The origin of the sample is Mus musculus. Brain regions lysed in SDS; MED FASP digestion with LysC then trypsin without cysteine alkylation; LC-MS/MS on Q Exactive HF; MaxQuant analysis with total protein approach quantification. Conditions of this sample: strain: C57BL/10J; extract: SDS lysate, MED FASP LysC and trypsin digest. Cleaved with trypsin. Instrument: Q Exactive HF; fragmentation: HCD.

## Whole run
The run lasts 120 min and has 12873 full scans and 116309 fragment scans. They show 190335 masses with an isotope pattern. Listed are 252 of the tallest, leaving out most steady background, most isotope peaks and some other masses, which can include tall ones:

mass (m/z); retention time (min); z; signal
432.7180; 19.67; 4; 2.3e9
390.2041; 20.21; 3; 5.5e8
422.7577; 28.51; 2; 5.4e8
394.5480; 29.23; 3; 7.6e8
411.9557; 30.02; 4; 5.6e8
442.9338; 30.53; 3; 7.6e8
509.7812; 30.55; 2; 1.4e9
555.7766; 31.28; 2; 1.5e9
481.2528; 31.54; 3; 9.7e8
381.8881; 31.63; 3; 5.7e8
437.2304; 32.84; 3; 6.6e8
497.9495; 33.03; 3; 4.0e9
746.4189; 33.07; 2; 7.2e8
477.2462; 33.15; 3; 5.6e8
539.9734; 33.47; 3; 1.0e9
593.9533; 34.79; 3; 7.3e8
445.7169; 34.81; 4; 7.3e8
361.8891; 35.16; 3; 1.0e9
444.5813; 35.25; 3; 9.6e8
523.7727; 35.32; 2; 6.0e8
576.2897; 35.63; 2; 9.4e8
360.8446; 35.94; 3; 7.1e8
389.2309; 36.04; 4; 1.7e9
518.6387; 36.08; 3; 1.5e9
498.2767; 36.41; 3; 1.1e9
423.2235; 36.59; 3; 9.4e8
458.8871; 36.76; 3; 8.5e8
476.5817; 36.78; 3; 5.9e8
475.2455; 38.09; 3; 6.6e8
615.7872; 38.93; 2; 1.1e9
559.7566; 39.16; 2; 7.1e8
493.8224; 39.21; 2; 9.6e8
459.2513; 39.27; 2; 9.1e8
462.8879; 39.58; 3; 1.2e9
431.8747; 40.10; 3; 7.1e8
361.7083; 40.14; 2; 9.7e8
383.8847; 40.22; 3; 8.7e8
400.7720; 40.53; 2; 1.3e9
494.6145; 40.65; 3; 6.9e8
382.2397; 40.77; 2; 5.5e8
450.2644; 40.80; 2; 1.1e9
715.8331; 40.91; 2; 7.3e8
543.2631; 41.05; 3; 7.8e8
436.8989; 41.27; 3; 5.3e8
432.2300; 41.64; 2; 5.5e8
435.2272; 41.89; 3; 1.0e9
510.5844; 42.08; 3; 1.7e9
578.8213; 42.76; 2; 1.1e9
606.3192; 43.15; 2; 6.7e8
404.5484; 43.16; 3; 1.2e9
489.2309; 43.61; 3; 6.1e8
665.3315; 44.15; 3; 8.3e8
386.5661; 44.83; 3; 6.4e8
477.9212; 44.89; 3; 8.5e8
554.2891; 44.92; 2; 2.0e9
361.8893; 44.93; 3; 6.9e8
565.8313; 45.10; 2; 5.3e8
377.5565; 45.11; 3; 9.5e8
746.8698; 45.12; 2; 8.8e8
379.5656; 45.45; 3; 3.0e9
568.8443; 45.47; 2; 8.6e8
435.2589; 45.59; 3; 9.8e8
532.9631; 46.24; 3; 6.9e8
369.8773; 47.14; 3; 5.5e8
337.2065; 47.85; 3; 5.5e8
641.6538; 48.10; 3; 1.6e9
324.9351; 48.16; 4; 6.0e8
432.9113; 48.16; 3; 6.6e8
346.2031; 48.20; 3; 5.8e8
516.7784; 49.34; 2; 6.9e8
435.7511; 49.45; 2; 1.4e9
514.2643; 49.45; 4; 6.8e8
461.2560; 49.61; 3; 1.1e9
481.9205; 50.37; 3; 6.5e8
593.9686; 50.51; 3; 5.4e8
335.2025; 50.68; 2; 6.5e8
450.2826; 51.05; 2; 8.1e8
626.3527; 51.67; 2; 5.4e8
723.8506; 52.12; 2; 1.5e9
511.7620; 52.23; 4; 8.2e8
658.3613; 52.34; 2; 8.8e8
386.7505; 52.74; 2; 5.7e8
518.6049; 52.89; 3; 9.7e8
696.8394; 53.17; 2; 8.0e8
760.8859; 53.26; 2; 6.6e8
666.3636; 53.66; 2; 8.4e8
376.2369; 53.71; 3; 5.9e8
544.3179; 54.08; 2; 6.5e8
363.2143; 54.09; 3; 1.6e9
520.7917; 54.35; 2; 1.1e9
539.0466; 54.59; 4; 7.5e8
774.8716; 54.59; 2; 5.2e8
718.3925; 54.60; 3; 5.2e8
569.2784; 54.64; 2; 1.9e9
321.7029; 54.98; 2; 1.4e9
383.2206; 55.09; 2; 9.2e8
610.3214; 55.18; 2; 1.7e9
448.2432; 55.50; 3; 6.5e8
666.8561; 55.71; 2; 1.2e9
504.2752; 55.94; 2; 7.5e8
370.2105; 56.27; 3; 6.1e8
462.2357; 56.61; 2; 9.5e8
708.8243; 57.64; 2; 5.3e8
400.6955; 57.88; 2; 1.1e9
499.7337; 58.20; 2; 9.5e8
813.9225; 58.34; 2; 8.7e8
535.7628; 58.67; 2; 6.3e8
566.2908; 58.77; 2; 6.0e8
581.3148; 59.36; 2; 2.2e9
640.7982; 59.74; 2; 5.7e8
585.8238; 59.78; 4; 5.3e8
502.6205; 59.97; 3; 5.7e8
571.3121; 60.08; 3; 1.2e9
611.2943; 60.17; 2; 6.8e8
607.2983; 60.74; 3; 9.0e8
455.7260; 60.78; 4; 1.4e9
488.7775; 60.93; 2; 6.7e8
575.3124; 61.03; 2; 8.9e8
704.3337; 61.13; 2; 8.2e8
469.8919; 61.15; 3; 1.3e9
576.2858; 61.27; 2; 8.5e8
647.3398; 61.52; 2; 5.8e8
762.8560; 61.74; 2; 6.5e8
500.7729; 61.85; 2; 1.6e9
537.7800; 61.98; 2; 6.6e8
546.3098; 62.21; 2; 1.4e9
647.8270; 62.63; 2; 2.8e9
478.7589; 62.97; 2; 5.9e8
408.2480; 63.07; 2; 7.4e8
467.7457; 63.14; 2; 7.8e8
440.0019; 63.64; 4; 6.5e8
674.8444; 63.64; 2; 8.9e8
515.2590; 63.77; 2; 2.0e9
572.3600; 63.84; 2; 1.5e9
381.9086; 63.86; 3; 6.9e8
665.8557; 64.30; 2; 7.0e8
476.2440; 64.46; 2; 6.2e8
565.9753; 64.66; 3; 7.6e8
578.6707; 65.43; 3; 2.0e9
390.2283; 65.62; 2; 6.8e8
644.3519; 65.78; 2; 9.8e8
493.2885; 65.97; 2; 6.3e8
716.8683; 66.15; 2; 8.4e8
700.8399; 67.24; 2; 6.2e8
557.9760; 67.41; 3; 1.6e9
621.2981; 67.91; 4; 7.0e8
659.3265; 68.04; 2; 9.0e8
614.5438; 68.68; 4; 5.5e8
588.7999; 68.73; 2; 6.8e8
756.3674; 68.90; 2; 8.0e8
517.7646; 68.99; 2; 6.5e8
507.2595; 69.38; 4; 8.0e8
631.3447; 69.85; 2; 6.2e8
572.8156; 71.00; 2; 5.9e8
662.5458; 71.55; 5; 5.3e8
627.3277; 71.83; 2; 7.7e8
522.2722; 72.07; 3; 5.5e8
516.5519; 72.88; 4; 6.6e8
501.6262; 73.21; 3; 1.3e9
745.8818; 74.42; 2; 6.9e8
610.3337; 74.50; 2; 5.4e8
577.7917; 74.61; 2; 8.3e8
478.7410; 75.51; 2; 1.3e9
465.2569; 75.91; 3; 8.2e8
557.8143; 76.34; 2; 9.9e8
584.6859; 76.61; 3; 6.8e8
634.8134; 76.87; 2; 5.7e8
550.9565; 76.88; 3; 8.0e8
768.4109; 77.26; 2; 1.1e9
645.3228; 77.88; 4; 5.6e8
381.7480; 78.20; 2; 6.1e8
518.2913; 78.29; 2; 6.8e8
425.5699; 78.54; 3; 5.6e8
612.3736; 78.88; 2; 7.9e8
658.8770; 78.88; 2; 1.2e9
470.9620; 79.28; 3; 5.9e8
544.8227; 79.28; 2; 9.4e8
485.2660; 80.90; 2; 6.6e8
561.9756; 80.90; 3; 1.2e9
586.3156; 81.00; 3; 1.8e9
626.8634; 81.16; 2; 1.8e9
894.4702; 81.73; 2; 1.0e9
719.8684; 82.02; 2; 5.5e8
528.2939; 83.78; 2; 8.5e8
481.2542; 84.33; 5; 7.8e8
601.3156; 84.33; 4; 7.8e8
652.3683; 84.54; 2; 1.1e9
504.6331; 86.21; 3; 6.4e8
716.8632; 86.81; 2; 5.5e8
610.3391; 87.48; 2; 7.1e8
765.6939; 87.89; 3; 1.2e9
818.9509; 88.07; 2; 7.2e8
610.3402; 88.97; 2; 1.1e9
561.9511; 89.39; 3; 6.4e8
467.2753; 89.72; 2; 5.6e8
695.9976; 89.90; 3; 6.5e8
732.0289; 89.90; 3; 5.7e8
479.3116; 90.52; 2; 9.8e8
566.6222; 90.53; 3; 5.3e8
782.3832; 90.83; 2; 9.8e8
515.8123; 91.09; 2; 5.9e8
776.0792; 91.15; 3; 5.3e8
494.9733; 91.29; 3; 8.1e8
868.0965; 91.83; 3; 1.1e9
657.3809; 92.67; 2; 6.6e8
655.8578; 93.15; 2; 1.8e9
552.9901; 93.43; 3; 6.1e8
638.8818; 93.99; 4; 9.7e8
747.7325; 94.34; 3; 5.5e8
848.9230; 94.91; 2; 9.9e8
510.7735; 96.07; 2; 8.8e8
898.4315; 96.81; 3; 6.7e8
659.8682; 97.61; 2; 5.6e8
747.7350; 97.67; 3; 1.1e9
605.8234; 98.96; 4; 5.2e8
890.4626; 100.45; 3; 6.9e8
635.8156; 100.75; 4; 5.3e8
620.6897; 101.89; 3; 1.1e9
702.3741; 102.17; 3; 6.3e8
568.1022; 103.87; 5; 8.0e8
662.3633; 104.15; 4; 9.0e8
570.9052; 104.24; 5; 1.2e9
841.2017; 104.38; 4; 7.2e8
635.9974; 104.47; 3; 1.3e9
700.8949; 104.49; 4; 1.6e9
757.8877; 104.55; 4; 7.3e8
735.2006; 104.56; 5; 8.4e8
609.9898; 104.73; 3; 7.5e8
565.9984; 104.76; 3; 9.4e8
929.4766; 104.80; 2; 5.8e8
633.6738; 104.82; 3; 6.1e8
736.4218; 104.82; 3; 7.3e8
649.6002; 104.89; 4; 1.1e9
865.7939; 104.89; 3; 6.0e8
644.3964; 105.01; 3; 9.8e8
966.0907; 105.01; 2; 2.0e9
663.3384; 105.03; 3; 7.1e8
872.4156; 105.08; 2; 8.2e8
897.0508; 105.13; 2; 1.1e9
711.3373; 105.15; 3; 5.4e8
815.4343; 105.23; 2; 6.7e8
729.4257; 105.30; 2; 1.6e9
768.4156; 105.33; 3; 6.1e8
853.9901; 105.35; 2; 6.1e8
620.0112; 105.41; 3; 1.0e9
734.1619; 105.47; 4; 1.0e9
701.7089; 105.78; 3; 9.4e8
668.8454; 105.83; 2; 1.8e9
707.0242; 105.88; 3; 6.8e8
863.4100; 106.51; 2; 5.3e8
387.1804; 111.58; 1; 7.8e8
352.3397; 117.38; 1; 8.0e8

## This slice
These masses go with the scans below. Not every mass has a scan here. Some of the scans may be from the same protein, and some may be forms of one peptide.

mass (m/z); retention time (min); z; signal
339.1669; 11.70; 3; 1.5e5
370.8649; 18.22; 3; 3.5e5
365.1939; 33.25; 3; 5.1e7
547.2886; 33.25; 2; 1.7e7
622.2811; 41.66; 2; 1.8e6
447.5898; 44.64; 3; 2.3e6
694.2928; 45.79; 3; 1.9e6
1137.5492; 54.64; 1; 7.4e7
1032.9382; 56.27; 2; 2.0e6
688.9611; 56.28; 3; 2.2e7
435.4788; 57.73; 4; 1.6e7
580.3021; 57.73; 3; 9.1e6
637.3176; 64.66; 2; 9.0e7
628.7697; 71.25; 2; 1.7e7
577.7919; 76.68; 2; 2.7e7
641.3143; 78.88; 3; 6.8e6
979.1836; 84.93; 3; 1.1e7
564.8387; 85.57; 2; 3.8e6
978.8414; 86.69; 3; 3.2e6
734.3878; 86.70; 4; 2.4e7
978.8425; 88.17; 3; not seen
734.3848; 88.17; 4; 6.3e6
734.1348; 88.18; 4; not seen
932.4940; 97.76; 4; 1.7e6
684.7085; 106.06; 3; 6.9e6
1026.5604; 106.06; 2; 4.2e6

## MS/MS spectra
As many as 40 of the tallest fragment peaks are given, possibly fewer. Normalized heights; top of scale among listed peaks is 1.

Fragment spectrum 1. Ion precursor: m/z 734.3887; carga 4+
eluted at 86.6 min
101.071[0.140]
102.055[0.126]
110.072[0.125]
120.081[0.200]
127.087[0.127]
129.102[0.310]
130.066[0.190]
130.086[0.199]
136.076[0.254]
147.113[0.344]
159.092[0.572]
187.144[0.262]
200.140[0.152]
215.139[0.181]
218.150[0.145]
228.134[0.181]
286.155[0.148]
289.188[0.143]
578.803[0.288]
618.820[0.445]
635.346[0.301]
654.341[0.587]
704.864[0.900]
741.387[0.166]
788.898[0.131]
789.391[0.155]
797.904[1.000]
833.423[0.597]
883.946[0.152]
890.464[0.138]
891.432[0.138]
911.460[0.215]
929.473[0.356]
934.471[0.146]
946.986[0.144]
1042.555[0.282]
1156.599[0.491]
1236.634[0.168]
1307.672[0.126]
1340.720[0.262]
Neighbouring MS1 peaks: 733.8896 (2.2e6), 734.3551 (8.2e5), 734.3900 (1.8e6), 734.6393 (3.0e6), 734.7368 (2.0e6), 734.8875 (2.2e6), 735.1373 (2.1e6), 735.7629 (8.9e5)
Match: VNERIETSINLAWTAGSN[Deamidated]NTRFGIAAK, 50%; alternatively VNERIETSINLAWTAGSNN[Deamidated]TRFGIAAK, 30%
The peaks do not settle the modification site.
Protein: Non-selective voltage-gated ion channel VDAC3 (Vdac3, Q60931), if the peptide is right
Explained peaks for the leading candidate:
101.071[0.140] ?
102.055[0.126] immonium E
110.072[0.125] ?
120.081[0.200] immonium F
127.087[0.127] ?
129.102[0.310] y1-H2O
130.066[0.190] ?
130.086[0.199] y1-NH3
136.076[0.254] ?
147.113[0.344] y1
159.092[0.572] immonium W
187.144[0.262] ?
200.140[0.152] y2-H2O
215.139[0.181] ?
218.150[0.145] y2
228.134[0.181] internal-IN
286.155[0.148] ?
289.188[0.143] y3
578.803[0.288] b10^2
618.820[0.445] y12^2
635.346[0.301] b11^2
654.341[0.587] y13^2
704.864[0.900] y14^2
741.387[0.166] b6
788.898[0.131] y15-H2O^2
789.391[0.155] y15-NH3^2
797.904[1.000] y15^2
833.423[0.597] y16^2
883.946[0.152] ?
890.464[0.138] ?
891.432[0.138] ?
911.460[0.215] b8-H2O
929.473[0.356] b8
934.471[0.146] ?
946.986[0.144] y18^2
1042.555[0.282] b9
1156.599[0.491] b10
1236.634[0.168] y12
1307.672[0.126] y13
1340.720[0.262] b12

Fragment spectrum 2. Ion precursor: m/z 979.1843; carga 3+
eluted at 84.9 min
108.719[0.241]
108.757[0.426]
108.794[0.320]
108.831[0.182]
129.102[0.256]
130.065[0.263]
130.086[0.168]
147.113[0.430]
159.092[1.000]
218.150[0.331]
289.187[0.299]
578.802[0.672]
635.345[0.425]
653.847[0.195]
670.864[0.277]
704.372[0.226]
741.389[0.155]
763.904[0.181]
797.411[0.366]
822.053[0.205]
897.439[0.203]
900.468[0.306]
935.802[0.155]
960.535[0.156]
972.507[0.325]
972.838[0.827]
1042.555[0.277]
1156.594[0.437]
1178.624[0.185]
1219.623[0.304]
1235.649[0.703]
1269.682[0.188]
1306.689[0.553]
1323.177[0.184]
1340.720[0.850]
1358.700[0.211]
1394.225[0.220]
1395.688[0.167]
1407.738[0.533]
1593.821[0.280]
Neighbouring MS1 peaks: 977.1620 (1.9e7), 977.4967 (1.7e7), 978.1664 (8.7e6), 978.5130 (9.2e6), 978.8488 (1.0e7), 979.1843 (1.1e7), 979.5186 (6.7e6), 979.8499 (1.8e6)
Match: VNERIETSINLAWTAGSNNTRFGIAAK via the M+2 peak, 90%
Protein: Non-selective voltage-gated ion channel VDAC3 (Vdac3, Q60931)
Explained peaks:
108.719[0.241] ?
108.757[0.426] ?
108.794[0.320] ?
108.831[0.182] ?
129.102[0.256] y1-H2O
130.065[0.263] ?
130.086[0.168] y1-NH3
147.113[0.430] y1
159.092[1.000] immonium W
218.150[0.331] y2
289.187[0.299] y3
578.802[0.672] b10^2
635.345[0.425] b11^2
653.847[0.195] y13^2
670.864[0.277] b12^2
704.372[0.226] y14^2
741.389[0.155] b6
763.904[0.181] b13^2
797.411[0.366] y15^2
822.053[0.205] ?
897.439[0.203] ?
900.468[0.306] ?
935.802[0.155] ?
960.535[0.156] y9-NH3
972.507[0.325] p-H2O^3
972.838[0.827] p-NH3^3
1042.555[0.277] b9
1156.594[0.437] b10
1178.624[0.185] y11
1219.623[0.304] ?
1235.649[0.703] y12
1269.682[0.188] b11
1306.689[0.553] y13
1323.177[0.184] b24^2
1340.720[0.850] b12
1358.700[0.211] b25^2
1394.225[0.220] b26^2
1395.688[0.167] ?
1407.738[0.533] y14
1593.821[0.280] y15

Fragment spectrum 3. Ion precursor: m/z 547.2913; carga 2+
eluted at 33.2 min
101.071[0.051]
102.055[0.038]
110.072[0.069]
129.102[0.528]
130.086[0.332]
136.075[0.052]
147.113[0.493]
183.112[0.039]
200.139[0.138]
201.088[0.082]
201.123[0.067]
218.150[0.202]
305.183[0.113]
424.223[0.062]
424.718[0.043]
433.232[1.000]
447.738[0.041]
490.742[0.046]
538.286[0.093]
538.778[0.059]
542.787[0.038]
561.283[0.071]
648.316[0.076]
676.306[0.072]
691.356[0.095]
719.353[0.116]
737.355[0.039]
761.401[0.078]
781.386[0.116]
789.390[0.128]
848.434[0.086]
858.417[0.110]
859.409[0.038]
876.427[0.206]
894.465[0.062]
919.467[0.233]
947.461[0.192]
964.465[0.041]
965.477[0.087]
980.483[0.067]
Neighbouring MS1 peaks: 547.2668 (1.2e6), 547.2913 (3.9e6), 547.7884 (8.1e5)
Match: LDCRTSLSAK, 90%
Protein: Non-selective voltage-gated ion channel VDAC3 (Vdac3, Q60931)
Explained peaks:
101.071[0.051] ?
102.055[0.038] ?
110.072[0.069] ?
129.102[0.528] y1-H2O
130.086[0.332] y1-NH3
136.075[0.052] ?
147.113[0.493] y1
183.112[0.039] ?
200.139[0.138] y2-H2O
201.088[0.082] ?
201.123[0.067] a2
218.150[0.202] y2
305.183[0.113] y3
424.223[0.062] y8-H2O^2
424.718[0.043] y8-NH3^2
433.232[1.000] y8^2
447.738[0.041] ?
490.742[0.046] y9^2
538.286[0.093] p-H2O^2
538.778[0.059] p-NH3^2
542.787[0.038] ?
561.283[0.071] ?
648.316[0.076] a6
676.306[0.072] b6
691.356[0.095] ?
719.353[0.116] ?
737.355[0.039] ?
761.401[0.078] a7
781.386[0.116] ?
789.390[0.128] b7
848.434[0.086] y8-NH3
858.417[0.110] b8-H2O
859.409[0.038] ?
876.427[0.206] b8
894.465[0.062] ?
919.467[0.233] a9
947.461[0.192] b9
964.465[0.041] ?
965.477[0.087] ?
980.483[0.067] y9

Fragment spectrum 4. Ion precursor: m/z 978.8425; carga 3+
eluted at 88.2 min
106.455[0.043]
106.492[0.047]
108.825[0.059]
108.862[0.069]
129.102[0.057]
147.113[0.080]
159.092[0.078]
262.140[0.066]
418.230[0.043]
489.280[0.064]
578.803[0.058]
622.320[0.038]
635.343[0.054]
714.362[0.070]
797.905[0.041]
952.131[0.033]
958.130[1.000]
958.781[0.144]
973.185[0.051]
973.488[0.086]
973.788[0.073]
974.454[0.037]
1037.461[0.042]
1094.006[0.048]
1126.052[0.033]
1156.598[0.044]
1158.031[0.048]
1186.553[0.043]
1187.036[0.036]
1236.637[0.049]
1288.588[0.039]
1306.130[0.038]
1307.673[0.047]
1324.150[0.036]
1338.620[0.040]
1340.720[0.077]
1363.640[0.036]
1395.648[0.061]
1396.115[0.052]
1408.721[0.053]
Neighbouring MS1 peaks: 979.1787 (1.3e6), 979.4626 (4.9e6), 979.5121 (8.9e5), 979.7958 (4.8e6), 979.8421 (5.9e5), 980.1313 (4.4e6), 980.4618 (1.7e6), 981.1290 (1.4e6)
Match: VNERIETSINLAWTAGSN[Deamidated]NTRFGIAAK, 75%; alternatively VNERIETSINLAWTAGSNN[Deamidated]TRFGIAAK, 10%
The peaks do not settle the modification site.
Protein: Non-selective voltage-gated ion channel VDAC3 (Vdac3, Q60931)
Explained peaks for the leading candidate:
106.455[0.043] ?
106.492[0.047] ?
108.825[0.059] ?
108.862[0.069] ?
129.102[0.057] y1-H2O
147.113[0.080] y1
159.092[0.078] immonium W
262.140[0.066] ?
418.230[0.043] ?
489.280[0.064] y9^2
578.803[0.058] b10^2
622.320[0.038] ?
635.343[0.054] b11^2
714.362[0.070] ?
797.905[0.041] y15^2
952.131[0.033] ?
958.130[1.000] ?
958.781[0.144] ?
973.185[0.051] ?
973.488[0.086] ?
973.788[0.073] ?
974.454[0.037] ?
1037.461[0.042] ?
1094.006[0.048] ?
1126.052[0.033] ?
1156.598[0.044] b10
1158.031[0.048] ?
1186.553[0.043] ?
1187.036[0.036] ?
1236.637[0.049] y12
1288.588[0.039] ?
1306.130[0.038] ?
1307.673[0.047] y13
1324.150[0.036] ?
1338.620[0.040] ?
1340.720[0.077] b12
1363.640[0.036] ?
1395.648[0.061] ?
1396.115[0.052] ?
1408.721[0.053] y14

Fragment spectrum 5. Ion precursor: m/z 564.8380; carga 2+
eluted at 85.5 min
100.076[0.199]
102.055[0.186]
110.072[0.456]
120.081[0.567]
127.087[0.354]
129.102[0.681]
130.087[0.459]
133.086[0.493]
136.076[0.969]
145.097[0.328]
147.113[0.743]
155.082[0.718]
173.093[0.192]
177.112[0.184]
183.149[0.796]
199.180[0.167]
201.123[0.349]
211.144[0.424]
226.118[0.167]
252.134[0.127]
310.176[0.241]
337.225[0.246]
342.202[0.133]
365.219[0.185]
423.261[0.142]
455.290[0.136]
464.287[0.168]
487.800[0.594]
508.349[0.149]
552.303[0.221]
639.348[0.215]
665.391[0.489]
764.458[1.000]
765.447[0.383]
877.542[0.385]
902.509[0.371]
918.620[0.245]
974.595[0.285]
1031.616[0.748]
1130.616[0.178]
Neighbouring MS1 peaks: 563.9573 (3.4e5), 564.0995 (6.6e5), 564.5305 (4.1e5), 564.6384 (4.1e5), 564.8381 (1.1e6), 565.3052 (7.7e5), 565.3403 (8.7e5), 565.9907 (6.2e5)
Match: unidentified

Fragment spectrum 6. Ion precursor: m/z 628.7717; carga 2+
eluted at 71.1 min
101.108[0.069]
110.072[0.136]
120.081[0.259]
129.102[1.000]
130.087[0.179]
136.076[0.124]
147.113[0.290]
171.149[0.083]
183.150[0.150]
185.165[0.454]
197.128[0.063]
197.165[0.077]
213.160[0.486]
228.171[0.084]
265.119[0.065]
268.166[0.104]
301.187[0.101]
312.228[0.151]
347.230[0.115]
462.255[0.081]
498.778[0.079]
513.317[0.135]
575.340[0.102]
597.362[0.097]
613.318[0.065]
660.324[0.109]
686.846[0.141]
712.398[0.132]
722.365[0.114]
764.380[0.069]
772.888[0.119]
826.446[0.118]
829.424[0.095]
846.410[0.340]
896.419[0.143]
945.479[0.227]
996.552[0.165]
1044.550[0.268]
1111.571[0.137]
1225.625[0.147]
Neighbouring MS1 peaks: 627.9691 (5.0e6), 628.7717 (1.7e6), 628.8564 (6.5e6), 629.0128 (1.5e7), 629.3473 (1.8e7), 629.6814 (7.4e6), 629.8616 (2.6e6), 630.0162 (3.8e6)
Match: [Acetyl]-CNTPTYCDLGK, 60%
Protein: Non-selective voltage-gated ion channel VDAC3 (Vdac3, Q60931), if the peptide is right
Explained peaks:
101.108[0.069] immonium K
110.072[0.136] ?
120.081[0.259] ?
129.102[1.000] y1-H2O
130.087[0.179] y1-NH3
136.076[0.124] immonium Y
147.113[0.290] y1
171.149[0.083] ?
183.150[0.150] ?
185.165[0.454] ?
197.128[0.063] ?
197.165[0.077] ?
213.160[0.486] ?
228.171[0.084] ?
265.119[0.065] ?
268.166[0.104] ?
301.187[0.101] ?
312.228[0.151] ?
347.230[0.115] ?
462.255[0.081] ?
498.778[0.079] ?
513.317[0.135] ?
575.340[0.102] ?
597.362[0.097] ?
613.318[0.065] ?
660.324[0.109] ?
686.846[0.141] ?
712.398[0.132] ?
722.365[0.114] ?
764.380[0.069] ?
772.888[0.119] ?
826.446[0.118] ?
829.424[0.095] ?
846.410[0.340] ?
896.419[0.143] y8
945.479[0.227] ?
996.552[0.165] ?
1044.550[0.268] ?
1111.571[0.137] ?
1225.625[0.147] ?
Looks chimeric with: KVITAFNDGLNHLDSLK, 3+, precursor 629.01. Ions: 228.171 [b2] | 347.230 [y3] | 462.255 [y4] | 575.340 [y5] | 712.398 [y6] | 826.446 [y7] | 996.552 [y9] | 1111.571 [y10] | 1225.625 [y11]

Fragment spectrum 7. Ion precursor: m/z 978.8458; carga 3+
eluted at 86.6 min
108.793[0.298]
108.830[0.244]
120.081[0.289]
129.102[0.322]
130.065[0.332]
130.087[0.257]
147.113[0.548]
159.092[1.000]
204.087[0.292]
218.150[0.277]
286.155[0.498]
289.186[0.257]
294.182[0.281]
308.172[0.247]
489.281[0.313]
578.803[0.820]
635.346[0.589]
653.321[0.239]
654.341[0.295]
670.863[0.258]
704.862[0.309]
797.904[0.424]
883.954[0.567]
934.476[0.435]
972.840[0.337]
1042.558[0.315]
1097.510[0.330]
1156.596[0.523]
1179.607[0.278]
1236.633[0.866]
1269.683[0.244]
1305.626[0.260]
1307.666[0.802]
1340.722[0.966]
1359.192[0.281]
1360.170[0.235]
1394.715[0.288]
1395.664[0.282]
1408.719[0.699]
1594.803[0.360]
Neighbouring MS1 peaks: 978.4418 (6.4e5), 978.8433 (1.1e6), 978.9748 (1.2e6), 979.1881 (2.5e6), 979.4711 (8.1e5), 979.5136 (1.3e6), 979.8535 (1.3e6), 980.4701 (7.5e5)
Match: VNERIETSINLAWTAGSN[Deamidated]NTRFGIAAK, 80%; alternatively VNERIETSINLAWTAGSNN[Deamidated]TRFGIAAK, 5%
The peaks do not settle the modification site.
Protein: Non-selective voltage-gated ion channel VDAC3 (Vdac3, Q60931)
Explained peaks for the leading candidate:
108.793[0.298] ?
108.830[0.244] ?
120.081[0.289] immonium F
129.102[0.322] y1-H2O
130.065[0.332] ?
130.087[0.257] y1-NH3
147.113[0.548] y1
159.092[1.000] immonium W
204.087[0.292] ?
218.150[0.277] y2
286.155[0.498] ?
289.186[0.257] y3
294.182[0.281] ?
308.172[0.247] ?
489.281[0.313] y9^2
578.803[0.820] b10^2
635.346[0.589] b11^2
653.321[0.239] ?
654.341[0.295] y13^2
670.863[0.258] b12^2
704.862[0.309] y14^2
797.904[0.424] y15^2
883.954[0.567] ?
934.476[0.435] ?
972.840[0.337] p-H2O^3
1042.558[0.315] b9
1097.510[0.330] ?
1156.596[0.523] b10
1179.607[0.278] y11
1236.633[0.866] y12
1269.683[0.244] b11
1305.626[0.260] ?
1307.666[0.802] y13
1340.722[0.966] b12
1359.192[0.281] b25^2
1360.170[0.235] ?
1394.715[0.288] b26^2
1395.664[0.282] ?
1408.719[0.699] y14
1594.803[0.360] y15

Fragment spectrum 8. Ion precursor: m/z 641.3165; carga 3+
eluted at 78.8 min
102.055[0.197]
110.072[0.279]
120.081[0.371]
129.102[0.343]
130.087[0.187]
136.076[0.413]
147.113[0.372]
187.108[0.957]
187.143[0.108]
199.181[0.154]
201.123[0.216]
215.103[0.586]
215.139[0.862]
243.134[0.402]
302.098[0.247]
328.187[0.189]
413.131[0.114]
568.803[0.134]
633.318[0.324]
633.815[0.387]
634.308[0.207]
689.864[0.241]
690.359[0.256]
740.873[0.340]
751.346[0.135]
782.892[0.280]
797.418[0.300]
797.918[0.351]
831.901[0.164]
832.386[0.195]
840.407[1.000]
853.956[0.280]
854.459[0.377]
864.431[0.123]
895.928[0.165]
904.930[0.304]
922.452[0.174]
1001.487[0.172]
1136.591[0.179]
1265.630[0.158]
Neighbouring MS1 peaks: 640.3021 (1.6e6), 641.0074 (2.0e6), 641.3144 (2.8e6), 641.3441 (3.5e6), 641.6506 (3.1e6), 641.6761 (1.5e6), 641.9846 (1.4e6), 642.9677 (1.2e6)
Match: LEN[Deamidated]GEIETIARFGSGPCK, 90%
Protein: Adipocyte plasma membrane-associated protein (Apmap, Q9D7N9)
Explained peaks:
102.055[0.197] immonium E
110.072[0.279] ?
120.081[0.371] immonium F
129.102[0.343] y1-H2O
130.087[0.187] y1-NH3
136.076[0.413] ?
147.113[0.372] y1
187.108[0.957] ?
187.143[0.108] ?
199.181[0.154] ?
201.123[0.216] ?
215.103[0.586] ?
215.139[0.862] a2
243.134[0.402] b2
302.098[0.247] internal-EN[Deamidated]G
328.187[0.189] ?
413.131[0.114] ?
568.803[0.134] y11^2
633.318[0.324] y12^2
633.815[0.387] y12^2 M+1
634.308[0.207] ?
689.864[0.241] y13^2
690.359[0.256] y13^2 M+1
740.873[0.340] ?
751.346[0.135] ?
782.892[0.280] y15^2
797.418[0.300] ?
797.918[0.351] ?
831.901[0.164] y16-NH3^2
832.386[0.195] ?
840.407[1.000] y16^2
853.956[0.280] ?
854.459[0.377] ?
864.431[0.123] ?
895.928[0.165] y17-H2O^2
904.930[0.304] y17^2
922.452[0.174] y9
1001.487[0.172] ?
1136.591[0.179] y11
1265.630[0.158] y12

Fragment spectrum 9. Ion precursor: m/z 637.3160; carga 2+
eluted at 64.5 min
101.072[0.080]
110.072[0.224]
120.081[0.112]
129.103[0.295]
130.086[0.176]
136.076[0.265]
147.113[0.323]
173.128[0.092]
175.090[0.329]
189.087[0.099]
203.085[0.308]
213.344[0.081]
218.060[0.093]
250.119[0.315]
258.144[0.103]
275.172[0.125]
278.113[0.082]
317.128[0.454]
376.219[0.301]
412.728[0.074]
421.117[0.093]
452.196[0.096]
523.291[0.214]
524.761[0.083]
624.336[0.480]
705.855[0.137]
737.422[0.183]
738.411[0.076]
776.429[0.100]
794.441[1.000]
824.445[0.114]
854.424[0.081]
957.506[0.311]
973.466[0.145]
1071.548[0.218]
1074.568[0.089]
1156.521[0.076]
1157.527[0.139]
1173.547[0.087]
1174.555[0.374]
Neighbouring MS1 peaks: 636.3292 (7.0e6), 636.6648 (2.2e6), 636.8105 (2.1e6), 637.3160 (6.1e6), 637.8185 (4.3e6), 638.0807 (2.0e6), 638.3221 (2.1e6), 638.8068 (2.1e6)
Match: VCNYGLTFTQK, 99%
Protein: Non-selective voltage-gated ion channel VDAC3 (Vdac3, Q60931)
Explained peaks:
101.072[0.080] immonium Q
110.072[0.224] ?
120.081[0.112] immonium F
129.103[0.295] y1-H2O
130.086[0.176] y1-NH3
136.076[0.265] immonium Y
147.113[0.323] y1
173.128[0.092] ?
175.090[0.329] a2
189.087[0.099] ?
203.085[0.308] b2
213.344[0.081] ?
218.060[0.093] internal-CN
250.119[0.315] internal-NY-CO
258.144[0.103] y2-NH3
275.172[0.125] y2
278.113[0.082] internal-NY
317.128[0.454] b3
376.219[0.301] y3
412.728[0.074] ?
421.117[0.093] ?
452.196[0.096] ?
523.291[0.214] y4
524.761[0.083] ?
624.336[0.480] y5
705.855[0.137] ?
737.422[0.183] y6
738.411[0.076] ?
776.429[0.100] y7-H2O
794.441[1.000] y7
824.445[0.114] ?
854.424[0.081] ?
957.506[0.311] y8
973.466[0.145] ?
1071.548[0.218] y9
1074.568[0.089] ?
1156.521[0.076] ?
1157.527[0.139] y10-NH3
1173.547[0.087] ?
1174.555[0.374] y10

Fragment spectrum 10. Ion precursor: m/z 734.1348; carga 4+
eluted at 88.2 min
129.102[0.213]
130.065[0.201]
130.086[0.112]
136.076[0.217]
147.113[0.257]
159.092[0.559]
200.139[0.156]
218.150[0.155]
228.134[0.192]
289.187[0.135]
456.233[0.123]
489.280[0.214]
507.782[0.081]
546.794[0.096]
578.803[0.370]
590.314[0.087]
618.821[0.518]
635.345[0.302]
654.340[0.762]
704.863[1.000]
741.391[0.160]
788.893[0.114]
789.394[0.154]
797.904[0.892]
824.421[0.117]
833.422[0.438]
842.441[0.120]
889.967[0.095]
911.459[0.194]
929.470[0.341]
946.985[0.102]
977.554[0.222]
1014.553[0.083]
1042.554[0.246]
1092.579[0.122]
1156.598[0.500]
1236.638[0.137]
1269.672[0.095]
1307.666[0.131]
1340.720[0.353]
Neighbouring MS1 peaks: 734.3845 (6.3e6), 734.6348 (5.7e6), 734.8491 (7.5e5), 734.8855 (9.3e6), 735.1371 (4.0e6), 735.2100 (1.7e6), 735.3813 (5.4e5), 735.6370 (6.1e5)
Match: VNERIETSINLAWTAGSNNTRFGIAAK, 90%
Protein: Non-selective voltage-gated ion channel VDAC3 (Vdac3, Q60931)
Explained peaks:
129.102[0.213] y1-H2O
130.065[0.201] ?
130.086[0.112] y1-NH3
136.076[0.217] ?
147.113[0.257] y1
159.092[0.559] immonium W
200.139[0.156] y2-H2O
218.150[0.155] y2
228.134[0.192] internal-IN
289.187[0.135] y3
456.233[0.123] b8-H2O^2
489.280[0.214] y9^2
507.782[0.081] ?
546.794[0.096] ?
578.803[0.370] b10^2
590.314[0.087] ?
618.821[0.518] ?
635.345[0.302] b11^2
654.340[0.762] ?
704.863[1.000] ?
741.391[0.160] b6
788.893[0.114] y15-NH3^2
789.394[0.154] y15-NH3^2 M+1
797.904[0.892] ?
824.421[0.117] b7-H2O
833.422[0.438] ?
842.441[0.120] b7
889.967[0.095] ?
911.459[0.194] b8-H2O
929.470[0.341] b8
946.985[0.102] ?
977.554[0.222] y9
1014.553[0.083] a9
1042.554[0.246] b9
1092.579[0.122] ?
1156.598[0.500] b10
1236.638[0.137] ?
1269.672[0.095] b11
1307.666[0.131] ?
1340.720[0.353] b12

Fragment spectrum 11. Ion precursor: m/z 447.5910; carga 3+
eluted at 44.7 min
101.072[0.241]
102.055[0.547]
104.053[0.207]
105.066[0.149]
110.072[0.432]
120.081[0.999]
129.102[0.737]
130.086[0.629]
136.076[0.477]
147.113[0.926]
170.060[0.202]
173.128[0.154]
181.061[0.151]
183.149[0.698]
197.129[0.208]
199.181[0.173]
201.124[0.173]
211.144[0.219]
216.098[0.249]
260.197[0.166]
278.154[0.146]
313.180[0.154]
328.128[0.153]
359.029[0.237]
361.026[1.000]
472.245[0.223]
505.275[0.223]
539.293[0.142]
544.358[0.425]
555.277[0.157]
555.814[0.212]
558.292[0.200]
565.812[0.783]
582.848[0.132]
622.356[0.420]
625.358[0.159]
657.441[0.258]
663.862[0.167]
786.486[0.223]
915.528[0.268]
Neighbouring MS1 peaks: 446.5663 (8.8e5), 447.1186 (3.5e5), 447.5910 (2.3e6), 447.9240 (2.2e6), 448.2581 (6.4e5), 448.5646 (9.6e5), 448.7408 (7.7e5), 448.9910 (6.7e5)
Match: PLSQEELQRIK, 99%
Protein: CCR4-NOT transcription complex subunit 4 (Cnot4, Q8BT14)
Explained peaks:
101.072[0.241] immonium Q
102.055[0.547] immonium E
104.053[0.207] ?
105.066[0.149] ?
110.072[0.432] ?
120.081[0.999] ?
129.102[0.737] y1-H2O
130.086[0.629] y1-NH3
136.076[0.477] ?
147.113[0.926] y1
170.060[0.202] ?
173.128[0.154] ?
181.061[0.151] ?
183.149[0.698] a2
197.129[0.208] ?
199.181[0.173] ?
201.124[0.173] ?
211.144[0.219] b2
216.098[0.249] ?
260.197[0.166] y2
278.154[0.146] ?
313.180[0.154] ?
328.128[0.153] ?
359.029[0.237] ?
361.026[1.000] ?
472.245[0.223] ?
505.275[0.223] ?
539.293[0.142] ?
544.358[0.425] y4
555.277[0.157] b5
555.814[0.212] ?
558.292[0.200] ?
565.812[0.783] y9^2
582.848[0.132] ?
622.356[0.420] y10^2
625.358[0.159] ?
657.441[0.258] y5
663.862[0.167] ?
786.486[0.223] y6
915.528[0.268] y7

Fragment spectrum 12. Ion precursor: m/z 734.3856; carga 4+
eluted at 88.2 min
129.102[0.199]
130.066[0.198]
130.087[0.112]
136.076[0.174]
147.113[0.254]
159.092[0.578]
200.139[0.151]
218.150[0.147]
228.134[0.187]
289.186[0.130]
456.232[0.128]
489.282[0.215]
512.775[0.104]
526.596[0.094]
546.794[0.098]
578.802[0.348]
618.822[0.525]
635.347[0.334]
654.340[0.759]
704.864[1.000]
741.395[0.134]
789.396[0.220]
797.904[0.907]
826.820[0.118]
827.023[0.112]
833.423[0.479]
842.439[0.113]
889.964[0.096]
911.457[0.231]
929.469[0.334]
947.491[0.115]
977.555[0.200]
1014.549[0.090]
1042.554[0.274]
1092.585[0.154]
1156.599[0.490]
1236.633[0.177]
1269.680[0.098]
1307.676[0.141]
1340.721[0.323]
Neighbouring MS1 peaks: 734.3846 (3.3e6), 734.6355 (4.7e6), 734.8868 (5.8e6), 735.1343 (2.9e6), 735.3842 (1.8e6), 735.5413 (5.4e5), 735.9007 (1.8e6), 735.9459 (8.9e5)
Compared with scan 10, the neutral mass is about 1.00 Da heavier. Recurring here: scan 10's b11, b11^2, b12, y1, y2, y3, y9 and y9^2.
Match: VNERIETSINLAWTAGSN[Deamidated]NTRFGIAAK, 98%
Protein: Non-selective voltage-gated ion channel VDAC3 (Vdac3, Q60931)
Explained peaks:
129.102[0.199] y1-H2O
130.066[0.198] ?
130.087[0.112] y1-NH3
136.076[0.174] ?
147.113[0.254] y1
159.092[0.578] immonium W
200.139[0.151] y2-H2O
218.150[0.147] y2
228.134[0.187] internal-IN
289.186[0.130] y3
456.232[0.128] b8-H2O^2
489.282[0.215] y9^2
512.775[0.104] b9-H2O^2
526.596[0.094] ?
546.794[0.098] y10^2
578.802[0.348] b10^2
618.822[0.525] y12^2
635.347[0.334] b11^2
654.340[0.759] y13^2
704.864[1.000] y14^2
741.395[0.134] b6
789.396[0.220] y15-NH3^2
797.904[0.907] y15^2
826.820[0.118] ?
827.023[0.112] ?
833.423[0.479] y16^2
842.439[0.113] b7
889.964[0.096] y17^2
911.457[0.231] b8-H2O
929.469[0.334] b8
947.491[0.115] ?
977.555[0.200] y9
1014.549[0.090] ?
1042.554[0.274] b9
1092.585[0.154] y10
1156.599[0.490] b10
1236.633[0.177] y12
1269.680[0.098] b11
1307.676[0.141] y13
1340.721[0.323] b12

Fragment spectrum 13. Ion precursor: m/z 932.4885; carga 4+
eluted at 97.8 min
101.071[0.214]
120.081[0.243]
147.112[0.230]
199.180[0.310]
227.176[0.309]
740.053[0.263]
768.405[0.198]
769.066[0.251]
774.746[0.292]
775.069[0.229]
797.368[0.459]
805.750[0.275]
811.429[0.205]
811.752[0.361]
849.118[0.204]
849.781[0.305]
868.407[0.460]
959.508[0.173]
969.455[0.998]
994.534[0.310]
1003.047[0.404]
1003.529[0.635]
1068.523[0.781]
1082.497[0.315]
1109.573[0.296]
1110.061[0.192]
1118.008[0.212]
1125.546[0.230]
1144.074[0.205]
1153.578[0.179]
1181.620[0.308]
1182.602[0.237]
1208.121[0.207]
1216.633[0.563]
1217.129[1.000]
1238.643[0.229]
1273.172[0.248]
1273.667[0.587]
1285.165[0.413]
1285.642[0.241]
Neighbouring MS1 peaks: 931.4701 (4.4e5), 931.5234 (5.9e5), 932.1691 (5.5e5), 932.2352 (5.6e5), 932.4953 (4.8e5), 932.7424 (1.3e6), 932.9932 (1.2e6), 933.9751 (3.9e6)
Match: LLHTLEGHAMPIRSLTFSPDSQLLVTASDDGYIK via the M+1 peak, 40%
Protein: Superkiller complex protein 8 (Skic8, Q9ERF3), if the peptide is right
Explained peaks:
101.071[0.214] immonium Q
120.081[0.243] immonium F
147.112[0.230] y1
199.180[0.310] a2
227.176[0.309] b2
740.053[0.263] ?
768.405[0.198] ?
769.066[0.251] ?
774.746[0.292] ?
775.069[0.229] ?
797.368[0.459] y7
805.750[0.275] ?
811.429[0.205] b22^3
811.752[0.361] ?
849.118[0.204] b23^3
849.781[0.305] ?
868.407[0.460] y8
959.508[0.173] b17^2
969.455[0.998] y9
994.534[0.310] b18-NH3^2
1003.047[0.404] b18^2
1003.529[0.635] ?
1068.523[0.781] y10
1082.497[0.315] ?
1109.573[0.296] ?
1110.061[0.192] ?
1118.008[0.212] ?
1125.546[0.230] ?
1144.074[0.205] b21-NH3^2
1153.578[0.179] ?
1181.620[0.308] y11
1182.602[0.237] b11-H2O
1208.121[0.207] b22-NH3^2
1216.633[0.563] b22^2
1217.129[1.000] b22^2 M+1
1238.643[0.229] ?
1273.172[0.248] b23^2
1273.667[0.587] b23^2 M+1
1285.165[0.413] ?
1285.642[0.241] ?

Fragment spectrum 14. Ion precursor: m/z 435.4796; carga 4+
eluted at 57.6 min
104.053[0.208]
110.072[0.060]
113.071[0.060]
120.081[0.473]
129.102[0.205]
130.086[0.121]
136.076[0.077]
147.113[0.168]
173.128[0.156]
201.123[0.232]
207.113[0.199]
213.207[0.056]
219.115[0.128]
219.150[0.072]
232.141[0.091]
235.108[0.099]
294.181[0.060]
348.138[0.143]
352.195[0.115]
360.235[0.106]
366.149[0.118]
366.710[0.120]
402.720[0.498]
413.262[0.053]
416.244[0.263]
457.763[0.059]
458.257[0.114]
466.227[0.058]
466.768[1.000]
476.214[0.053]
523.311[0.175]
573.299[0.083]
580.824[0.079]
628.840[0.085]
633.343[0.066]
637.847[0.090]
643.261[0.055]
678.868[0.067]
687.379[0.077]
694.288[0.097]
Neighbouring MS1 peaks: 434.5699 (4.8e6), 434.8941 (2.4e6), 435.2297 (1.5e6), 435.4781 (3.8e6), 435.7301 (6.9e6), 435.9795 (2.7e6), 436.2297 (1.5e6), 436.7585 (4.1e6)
Match: MSFVNDLTVTRDGRK, 99%
Protein: Adipocyte plasma membrane-associated protein (Apmap, Q9D7N9)
Explained peaks:
104.053[0.208] immonium M
110.072[0.060] ?
113.071[0.060] ?
120.081[0.473] immonium F
129.102[0.205] y1-H2O
130.086[0.121] y1-NH3
136.076[0.077] ?
147.113[0.168] y1
173.128[0.156] internal-TV-CO
201.123[0.232] internal-TV
207.113[0.199] internal-SF-CO
213.207[0.056] ?
219.115[0.128] ?
219.150[0.072] ?
232.141[0.091] ?
235.108[0.099] internal-SF
294.181[0.060] ?
348.138[0.143] b3-H2O
352.195[0.115] ?
360.235[0.106] y3
366.149[0.118] b3
366.710[0.120] y6^2
402.720[0.498] y14^4
413.262[0.053] ?
416.244[0.263] y7^2
457.763[0.059] y8-H2O^2
458.257[0.114] y8-NH3^2
466.227[0.058] ?
466.768[1.000] y8^2
476.214[0.053] internal-FVND
523.311[0.175] y9^2
573.299[0.083] ?
580.824[0.079] y10^2
628.840[0.085] y11-H2O^2
633.343[0.066] ?
637.847[0.090] y11^2
643.261[0.055] ?
678.868[0.067] y12-NH3^2
687.379[0.077] y12^2
694.288[0.097] b6

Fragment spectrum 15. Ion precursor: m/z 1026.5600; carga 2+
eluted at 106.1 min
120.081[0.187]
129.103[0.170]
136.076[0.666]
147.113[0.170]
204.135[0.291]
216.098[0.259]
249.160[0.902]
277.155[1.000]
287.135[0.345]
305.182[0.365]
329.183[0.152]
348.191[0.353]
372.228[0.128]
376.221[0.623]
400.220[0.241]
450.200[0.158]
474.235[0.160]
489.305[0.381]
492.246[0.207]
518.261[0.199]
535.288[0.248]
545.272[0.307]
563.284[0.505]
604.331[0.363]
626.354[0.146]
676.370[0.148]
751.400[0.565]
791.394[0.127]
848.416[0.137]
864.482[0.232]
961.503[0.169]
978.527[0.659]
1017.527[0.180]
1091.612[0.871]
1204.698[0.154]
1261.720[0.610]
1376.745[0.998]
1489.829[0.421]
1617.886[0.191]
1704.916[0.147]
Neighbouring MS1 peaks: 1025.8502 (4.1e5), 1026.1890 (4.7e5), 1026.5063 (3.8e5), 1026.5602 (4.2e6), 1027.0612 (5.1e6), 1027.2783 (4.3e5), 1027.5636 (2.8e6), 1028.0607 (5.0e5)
Match: YLASGAIDGIINIFDIATGK, 99%
Protein: Superkiller complex protein 8 (Skic8, Q9ERF3)
Explained peaks:
120.081[0.187] immonium F
129.103[0.170] y1-H2O
136.076[0.666] immonium Y
147.113[0.170] y1
204.135[0.291] y2
216.098[0.259] internal-ASG
249.160[0.902] a2
277.155[1.000] b2
287.135[0.345] internal-ASGA
305.182[0.365] y3
329.183[0.152] internal-LASG
348.191[0.353] b3
372.228[0.128] ?
376.221[0.623] y4
400.220[0.241] ?
450.200[0.158] ?
474.235[0.160] b5-H2O
489.305[0.381] y5
492.246[0.207] b5
518.261[0.199] ?
535.288[0.248] a6
545.272[0.307] b6-H2O
563.284[0.505] b6
604.331[0.363] y6
626.354[0.146] ?
676.370[0.148] b7
751.400[0.565] y7
791.394[0.127] b8
848.416[0.137] b9
864.482[0.232] y8
961.503[0.169] b10
978.527[0.659] y9
1017.527[0.180] ?
1091.612[0.871] y10
1204.698[0.154] y11
1261.720[0.610] y12
1376.745[0.998] y13
1489.829[0.421] y14
1617.886[0.191] y16
1704.916[0.147] y17

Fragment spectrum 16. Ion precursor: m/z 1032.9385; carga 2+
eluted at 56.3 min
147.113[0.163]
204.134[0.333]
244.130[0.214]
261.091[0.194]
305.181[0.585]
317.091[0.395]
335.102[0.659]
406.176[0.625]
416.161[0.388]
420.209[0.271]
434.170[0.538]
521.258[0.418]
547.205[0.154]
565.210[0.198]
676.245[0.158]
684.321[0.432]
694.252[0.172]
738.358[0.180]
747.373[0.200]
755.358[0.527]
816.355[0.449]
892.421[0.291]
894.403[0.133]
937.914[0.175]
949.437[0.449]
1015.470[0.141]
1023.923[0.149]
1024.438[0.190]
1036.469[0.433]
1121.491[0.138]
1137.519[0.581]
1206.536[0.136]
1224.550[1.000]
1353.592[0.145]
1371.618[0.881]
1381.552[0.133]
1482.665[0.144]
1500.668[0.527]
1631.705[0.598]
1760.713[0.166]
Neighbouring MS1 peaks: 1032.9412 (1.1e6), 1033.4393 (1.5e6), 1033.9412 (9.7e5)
Match: SCSGVMEFSTSGHAYTDTGK, 99%
Protein: a variant or close relative of Non-selective voltage-gated ion channel VDAC3 (Vdac3, Q60931)
Explained peaks:
147.113[0.163] y1
204.134[0.333] y2
244.130[0.214] internal-SGV
261.091[0.194] internal-ME
305.181[0.585] y3
317.091[0.395] b4-H2O
335.102[0.659] b4
406.176[0.625] a5
416.161[0.388] b5-H2O
420.209[0.271] y4
434.170[0.538] b5
521.258[0.418] y5
547.205[0.154] b6-H2O
565.210[0.198] b6
676.245[0.158] b7-H2O
684.321[0.432] y6
694.252[0.172] b7
738.358[0.180] ?
747.373[0.200] ?
755.358[0.527] y7
816.355[0.449] y15^2
892.421[0.291] y8
894.403[0.133] y17^2
937.914[0.175] y18^2
949.437[0.449] y9
1015.470[0.141] ?
1023.923[0.149] p-H2O^2
1024.438[0.190] ?
1036.469[0.433] y10
1121.491[0.138] ?
1137.519[0.581] y11
1206.536[0.136] y12-H2O
1224.550[1.000] y12
1353.592[0.145] ?
1371.618[0.881] y13
1381.552[0.133] b14
1482.665[0.144] ?
1500.668[0.527] y14
1631.705[0.598] y15
1760.713[0.166] ?

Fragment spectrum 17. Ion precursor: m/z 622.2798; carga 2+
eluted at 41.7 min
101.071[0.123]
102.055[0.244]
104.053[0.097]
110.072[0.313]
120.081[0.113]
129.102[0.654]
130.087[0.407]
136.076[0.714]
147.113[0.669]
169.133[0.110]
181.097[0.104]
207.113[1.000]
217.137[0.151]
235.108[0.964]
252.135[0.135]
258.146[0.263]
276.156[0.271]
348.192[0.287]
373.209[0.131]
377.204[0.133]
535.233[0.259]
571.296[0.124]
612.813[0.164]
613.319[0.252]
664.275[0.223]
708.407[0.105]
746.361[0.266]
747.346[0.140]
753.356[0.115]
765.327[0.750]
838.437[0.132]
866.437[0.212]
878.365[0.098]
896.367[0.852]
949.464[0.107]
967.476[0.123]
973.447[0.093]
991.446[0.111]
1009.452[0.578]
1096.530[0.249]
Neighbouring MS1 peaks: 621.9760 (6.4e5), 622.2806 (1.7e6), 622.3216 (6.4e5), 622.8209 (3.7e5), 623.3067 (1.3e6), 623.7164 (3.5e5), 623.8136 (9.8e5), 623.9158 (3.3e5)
Match: AYLMTEGSDEK, 99%
Protein: Mitofusin-1 (Mfn1, Q811U4)
Explained peaks:
101.071[0.123] ?
102.055[0.244] immonium E
104.053[0.097] immonium M
110.072[0.313] ?
120.081[0.113] ?
129.102[0.654] y1-H2O
130.087[0.407] y1-NH3
136.076[0.714] immonium Y
147.113[0.669] y1
169.133[0.110] ?
181.097[0.104] ?
207.113[1.000] a2
217.137[0.151] ?
235.108[0.964] b2
252.135[0.135] ?
258.146[0.263] y2-H2O
276.156[0.271] y2
348.192[0.287] b3
373.209[0.131] ?
377.204[0.133] ?
535.233[0.259] y5
571.296[0.124] ?
612.813[0.164] ?
613.319[0.252] ?
664.275[0.223] y6
708.407[0.105] ?
746.361[0.266] ?
747.346[0.140] ?
753.356[0.115] ?
765.327[0.750] y7
838.437[0.132] ?
866.437[0.212] ?
878.365[0.098] y8-H2O
896.367[0.852] y8
949.464[0.107] ?
967.476[0.123] ?
973.447[0.093] ?
991.446[0.111] y9-H2O
1009.452[0.578] y9
1096.530[0.249] ?

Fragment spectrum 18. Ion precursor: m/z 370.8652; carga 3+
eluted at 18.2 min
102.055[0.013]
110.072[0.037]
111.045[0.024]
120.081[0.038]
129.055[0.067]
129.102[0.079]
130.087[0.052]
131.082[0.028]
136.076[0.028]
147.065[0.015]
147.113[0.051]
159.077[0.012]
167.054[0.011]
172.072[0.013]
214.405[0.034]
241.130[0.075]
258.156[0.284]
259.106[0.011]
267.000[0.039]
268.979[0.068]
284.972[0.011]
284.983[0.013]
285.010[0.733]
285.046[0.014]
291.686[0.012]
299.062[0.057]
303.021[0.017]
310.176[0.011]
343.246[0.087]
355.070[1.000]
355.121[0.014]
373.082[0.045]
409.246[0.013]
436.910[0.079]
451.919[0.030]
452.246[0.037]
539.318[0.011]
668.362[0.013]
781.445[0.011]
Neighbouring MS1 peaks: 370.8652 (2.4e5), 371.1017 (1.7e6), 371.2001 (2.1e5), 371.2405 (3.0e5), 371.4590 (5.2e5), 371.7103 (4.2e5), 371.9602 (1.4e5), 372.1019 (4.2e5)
Match: ASGNLETKYK, 90%
Protein: Non-selective voltage-gated ion channel VDAC3 (Vdac3, Q60931)
Explained peaks:
102.055[0.013] immonium E
110.072[0.037] ?
111.045[0.024] ?
120.081[0.038] ?
129.055[0.067] ?
129.102[0.079] y1-H2O
130.087[0.052] y1-NH3
131.082[0.028] a2
136.076[0.028] immonium Y
147.065[0.015] ?
147.113[0.051] y1
159.077[0.012] b2
167.054[0.011] ?
172.072[0.013] ?
214.405[0.034] ?
241.130[0.075] ?
258.156[0.284] ?
259.106[0.011] ?
267.000[0.039] ?
268.979[0.068] ?
284.972[0.011] ?
284.983[0.013] ?
285.010[0.733] ?
285.046[0.014] ?
291.686[0.012] ?
299.062[0.057] ?
303.021[0.017] ?
310.176[0.011] y2
343.246[0.087] ?
355.070[1.000] ?
355.121[0.014] ?
373.082[0.045] ?
409.246[0.013] ?
436.910[0.079] ?
451.919[0.030] ?
452.246[0.037] ?
539.318[0.011] y4
668.362[0.013] y5
781.445[0.011] y6

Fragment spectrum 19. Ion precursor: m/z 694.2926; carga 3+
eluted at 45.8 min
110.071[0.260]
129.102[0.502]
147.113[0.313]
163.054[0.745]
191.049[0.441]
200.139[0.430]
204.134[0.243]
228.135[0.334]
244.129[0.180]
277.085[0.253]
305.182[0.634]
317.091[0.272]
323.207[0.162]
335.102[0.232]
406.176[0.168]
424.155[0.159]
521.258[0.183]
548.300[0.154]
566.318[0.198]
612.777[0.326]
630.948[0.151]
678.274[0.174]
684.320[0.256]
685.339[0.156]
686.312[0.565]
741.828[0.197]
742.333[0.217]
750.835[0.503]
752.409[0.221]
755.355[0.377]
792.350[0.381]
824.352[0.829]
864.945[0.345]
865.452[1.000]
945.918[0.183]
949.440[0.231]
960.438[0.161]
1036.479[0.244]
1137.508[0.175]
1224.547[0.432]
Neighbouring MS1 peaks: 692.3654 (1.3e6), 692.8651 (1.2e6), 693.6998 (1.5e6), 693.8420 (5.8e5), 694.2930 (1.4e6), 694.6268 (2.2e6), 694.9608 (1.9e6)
Relative to scan 16, this peptide measures about 15.99 Da heavier. Shared peaks include scan 16's y3, y5, y6, y7, y9, y10, y11 and y12. Moved by the same mass, divided by the ion's charge: that scan's y15^2 to 824.352, y18^2 to 945.918.
Match: SCSGVM[Oxidation]EFSTSGHAYTDTGK, 99%
Protein: a variant or close relative of Non-selective voltage-gated ion channel VDAC3 (Vdac3, Q60931)
Explained peaks:
110.071[0.260] immonium H
129.102[0.502] y1-H2O
147.113[0.313] y1
163.054[0.745] a2
191.049[0.441] b2
200.139[0.430] ?
204.134[0.243] y2
228.135[0.334] ?
244.129[0.180] internal-SGV
277.085[0.253] internal-M[Oxidation]E
305.182[0.634] y3
317.091[0.272] b4-H2O
323.207[0.162] ?
335.102[0.232] b4
406.176[0.168] ?
424.155[0.159] internal-M[Oxidation]EF
521.258[0.183] y5
548.300[0.154] ?
566.318[0.198] ?
612.777[0.326] y12^2
630.948[0.151] y18^3
678.274[0.174] ?
684.320[0.256] y6
685.339[0.156] ?
686.312[0.565] y13^2
741.828[0.197] y14-H2O^2
742.333[0.217] y14-H2O^2 M+1
750.835[0.503] y14^2
752.409[0.221] ?
755.355[0.377] y7
792.350[0.381] y15-CH4SO^2
824.352[0.829] y15^2
864.945[0.345] ?
865.452[1.000] ?
945.918[0.183] y18^2
949.440[0.231] y9
960.438[0.161] ?
1036.479[0.244] y10
1137.508[0.175] y11
1224.547[0.432] y12

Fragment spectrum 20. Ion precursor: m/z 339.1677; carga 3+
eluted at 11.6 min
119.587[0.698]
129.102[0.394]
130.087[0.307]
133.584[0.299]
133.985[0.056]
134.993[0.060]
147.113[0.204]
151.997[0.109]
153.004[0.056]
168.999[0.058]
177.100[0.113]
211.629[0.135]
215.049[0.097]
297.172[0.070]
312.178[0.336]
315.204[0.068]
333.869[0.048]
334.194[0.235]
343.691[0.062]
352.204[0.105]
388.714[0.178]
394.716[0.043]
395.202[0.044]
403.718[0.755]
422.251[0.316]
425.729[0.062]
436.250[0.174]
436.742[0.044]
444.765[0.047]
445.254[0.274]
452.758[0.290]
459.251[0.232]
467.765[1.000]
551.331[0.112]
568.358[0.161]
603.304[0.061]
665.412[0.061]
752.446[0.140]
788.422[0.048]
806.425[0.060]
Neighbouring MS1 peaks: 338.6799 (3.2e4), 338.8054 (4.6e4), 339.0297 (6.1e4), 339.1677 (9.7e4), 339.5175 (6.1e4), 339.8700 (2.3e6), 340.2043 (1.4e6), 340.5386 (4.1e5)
Match: KHPEEM[Oxidation]TK, 25%
Protein: Origin recognition complex subunit 2 (Orc2, Q60862), if the peptide is right
Explained peaks:
119.587[0.698] ?
129.102[0.394] y1-H2O
130.087[0.307] y1-NH3
133.584[0.299] b2^2
133.985[0.056] ?
134.993[0.060] ?
147.113[0.204] y1
151.997[0.109] ?
153.004[0.056] ?
168.999[0.058] ?
177.100[0.113] ?
211.629[0.135] ?
215.049[0.097] ?
297.172[0.070] ?
312.178[0.336] ?
315.204[0.068] ?
333.869[0.048] ?
334.194[0.235] ?
343.691[0.062] ?
352.204[0.105] ?
388.714[0.178] ?
394.716[0.043] ?
395.202[0.044] y3
403.718[0.755] ?
422.251[0.316] ?
425.729[0.062] ?
436.250[0.174] ?
436.742[0.044] ?
444.765[0.047] ?
445.254[0.274] ?
452.758[0.290] ?
459.251[0.232] ?
467.765[1.000] ?
551.331[0.112] ?
568.358[0.161] ?
603.304[0.061] ?
665.412[0.061] ?
752.446[0.140] ?
788.422[0.048] ?
806.425[0.060] ?

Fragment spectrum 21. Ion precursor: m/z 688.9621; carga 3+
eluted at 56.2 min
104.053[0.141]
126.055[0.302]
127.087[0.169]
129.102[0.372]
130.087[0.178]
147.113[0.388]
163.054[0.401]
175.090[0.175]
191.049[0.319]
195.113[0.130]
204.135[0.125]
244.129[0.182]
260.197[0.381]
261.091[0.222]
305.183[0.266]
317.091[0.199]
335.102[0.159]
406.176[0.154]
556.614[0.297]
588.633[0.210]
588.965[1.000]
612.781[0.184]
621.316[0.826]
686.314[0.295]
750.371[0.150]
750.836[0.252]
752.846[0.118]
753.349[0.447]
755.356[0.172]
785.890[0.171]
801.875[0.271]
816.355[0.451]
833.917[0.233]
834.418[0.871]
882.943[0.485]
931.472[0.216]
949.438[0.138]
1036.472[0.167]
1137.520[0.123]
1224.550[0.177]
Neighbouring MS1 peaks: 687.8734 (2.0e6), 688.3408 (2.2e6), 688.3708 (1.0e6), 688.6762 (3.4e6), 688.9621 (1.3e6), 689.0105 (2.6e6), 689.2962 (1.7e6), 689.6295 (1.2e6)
Same neutral mass as scan 16, in a different charge state and at about the same time. Recurring here: scan 16's y2, y3, y7, y9, y10, y11, y12 and y15^2.
Match: SCSGVMEFSTSGHAYTDTGK, 99%
Protein: a variant or close relative of Non-selective voltage-gated ion channel VDAC3 (Vdac3, Q60931)
Explained peaks:
104.053[0.141] immonium M
126.055[0.302] ?
127.087[0.169] ?
129.102[0.372] y1-H2O
130.087[0.178] y1-NH3
147.113[0.388] y1
163.054[0.401] a2
175.090[0.175] ?
191.049[0.319] b2
195.113[0.130] ?
204.135[0.125] y2
244.129[0.182] internal-SGV
260.197[0.381] ?
261.091[0.222] ?
305.183[0.266] y3
317.091[0.199] b4-H2O
335.102[0.159] b4
406.176[0.154] ?
556.614[0.297] ?
588.633[0.210] ?
588.965[1.000] ?
612.781[0.184] y12^2
621.316[0.826] ?
686.314[0.295] y13^2
750.371[0.150] ?
750.836[0.252] y14^2
752.846[0.118] ?
753.349[0.447] ?
755.356[0.172] y7
785.890[0.171] ?
801.875[0.271] ?
816.355[0.451] y15^2
833.917[0.233] ?
834.418[0.871] ?
882.943[0.485] ?
931.472[0.216] ?
949.438[0.138] y9
1036.472[0.167] y10
1137.520[0.123] y11
1224.550[0.177] y12

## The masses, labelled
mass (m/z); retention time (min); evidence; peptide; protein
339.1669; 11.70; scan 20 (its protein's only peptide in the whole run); KHPEEM[Oxidation]TK (only a guess); Orc2, if the peptide is right (rests on one peptide)
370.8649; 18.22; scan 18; ASGNLETKYK; Vdac3
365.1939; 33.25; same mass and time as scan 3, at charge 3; LDCRTSLSAK; Vdac3
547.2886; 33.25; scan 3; LDCRTSLSAK; Vdac3
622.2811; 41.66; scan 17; AYLMTEGSDEK; Mfn1
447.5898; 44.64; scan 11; PLSQEELQRIK; Cnot4
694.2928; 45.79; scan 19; SCSGVM[Oxidation]EFSTSGHAYTDTGK; a variant or close relative of Vdac3
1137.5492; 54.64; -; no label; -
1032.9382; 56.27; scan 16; SCSGVMEFSTSGHAYTDTGK; a variant or close relative of Vdac3
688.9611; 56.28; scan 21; SCSGVMEFSTSGHAYTDTGK; a variant or close relative of Vdac3
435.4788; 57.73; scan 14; MSFVNDLTVTRDGRK; Apmap
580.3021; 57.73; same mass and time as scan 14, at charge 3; MSFVNDLTVTRDGRK; Apmap
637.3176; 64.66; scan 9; VCNYGLTFTQK; Vdac3
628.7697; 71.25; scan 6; [Acetyl]-CNTPTYCDLGK (uncertain); Vdac3, if the peptide is right
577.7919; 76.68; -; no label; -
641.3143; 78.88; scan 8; LEN[Deamidated]GEIETIARFGSGPCK; Apmap
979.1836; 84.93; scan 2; VNERIETSINLAWTAGSNNTRFGIAAK via the M+2 peak; Vdac3
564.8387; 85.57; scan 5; no label; -
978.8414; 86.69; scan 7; VNERIETSINLAWTAGSN[Deamidated]NTRFGIAAK (site uncertain); Vdac3
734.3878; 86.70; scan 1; VNERIETSINLAWTAGSN[Deamidated]NTRFGIAAK (only a guess); Vdac3, if the peptide is right
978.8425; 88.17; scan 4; VNERIETSINLAWTAGSN[Deamidated]NTRFGIAAK (site uncertain); Vdac3
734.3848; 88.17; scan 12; VNERIETSINLAWTAGSN[Deamidated]NTRFGIAAK; Vdac3
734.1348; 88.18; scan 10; VNERIETSINLAWTAGSNNTRFGIAAK; Vdac3
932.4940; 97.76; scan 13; LLHTLEGHAMPIRSLTFSPDSQLLVTASDDGYIK via the M+1 peak (only a guess); Skic8, if the peptide is right
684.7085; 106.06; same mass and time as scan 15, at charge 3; YLASGAIDGIINIFDIATGK; Skic8
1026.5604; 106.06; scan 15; YLASGAIDGIINIFDIATGK; Skic8

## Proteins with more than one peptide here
- Scans 2, 3, 4, 7, 9, 10, 12, 16, 18, 19 and 21: 5 peptides of Non-selective voltage-gated ion channel VDAC3 (Vdac3, Q60931) or of its close relatives. Scans 1 and 6 may belong here too.
- Scans 8 and 14: 2 peptides of Adipocyte plasma membrane-associated protein (Apmap, Q9D7N9). These scans cover residues 123-140 and 196-210 of its 415 residues.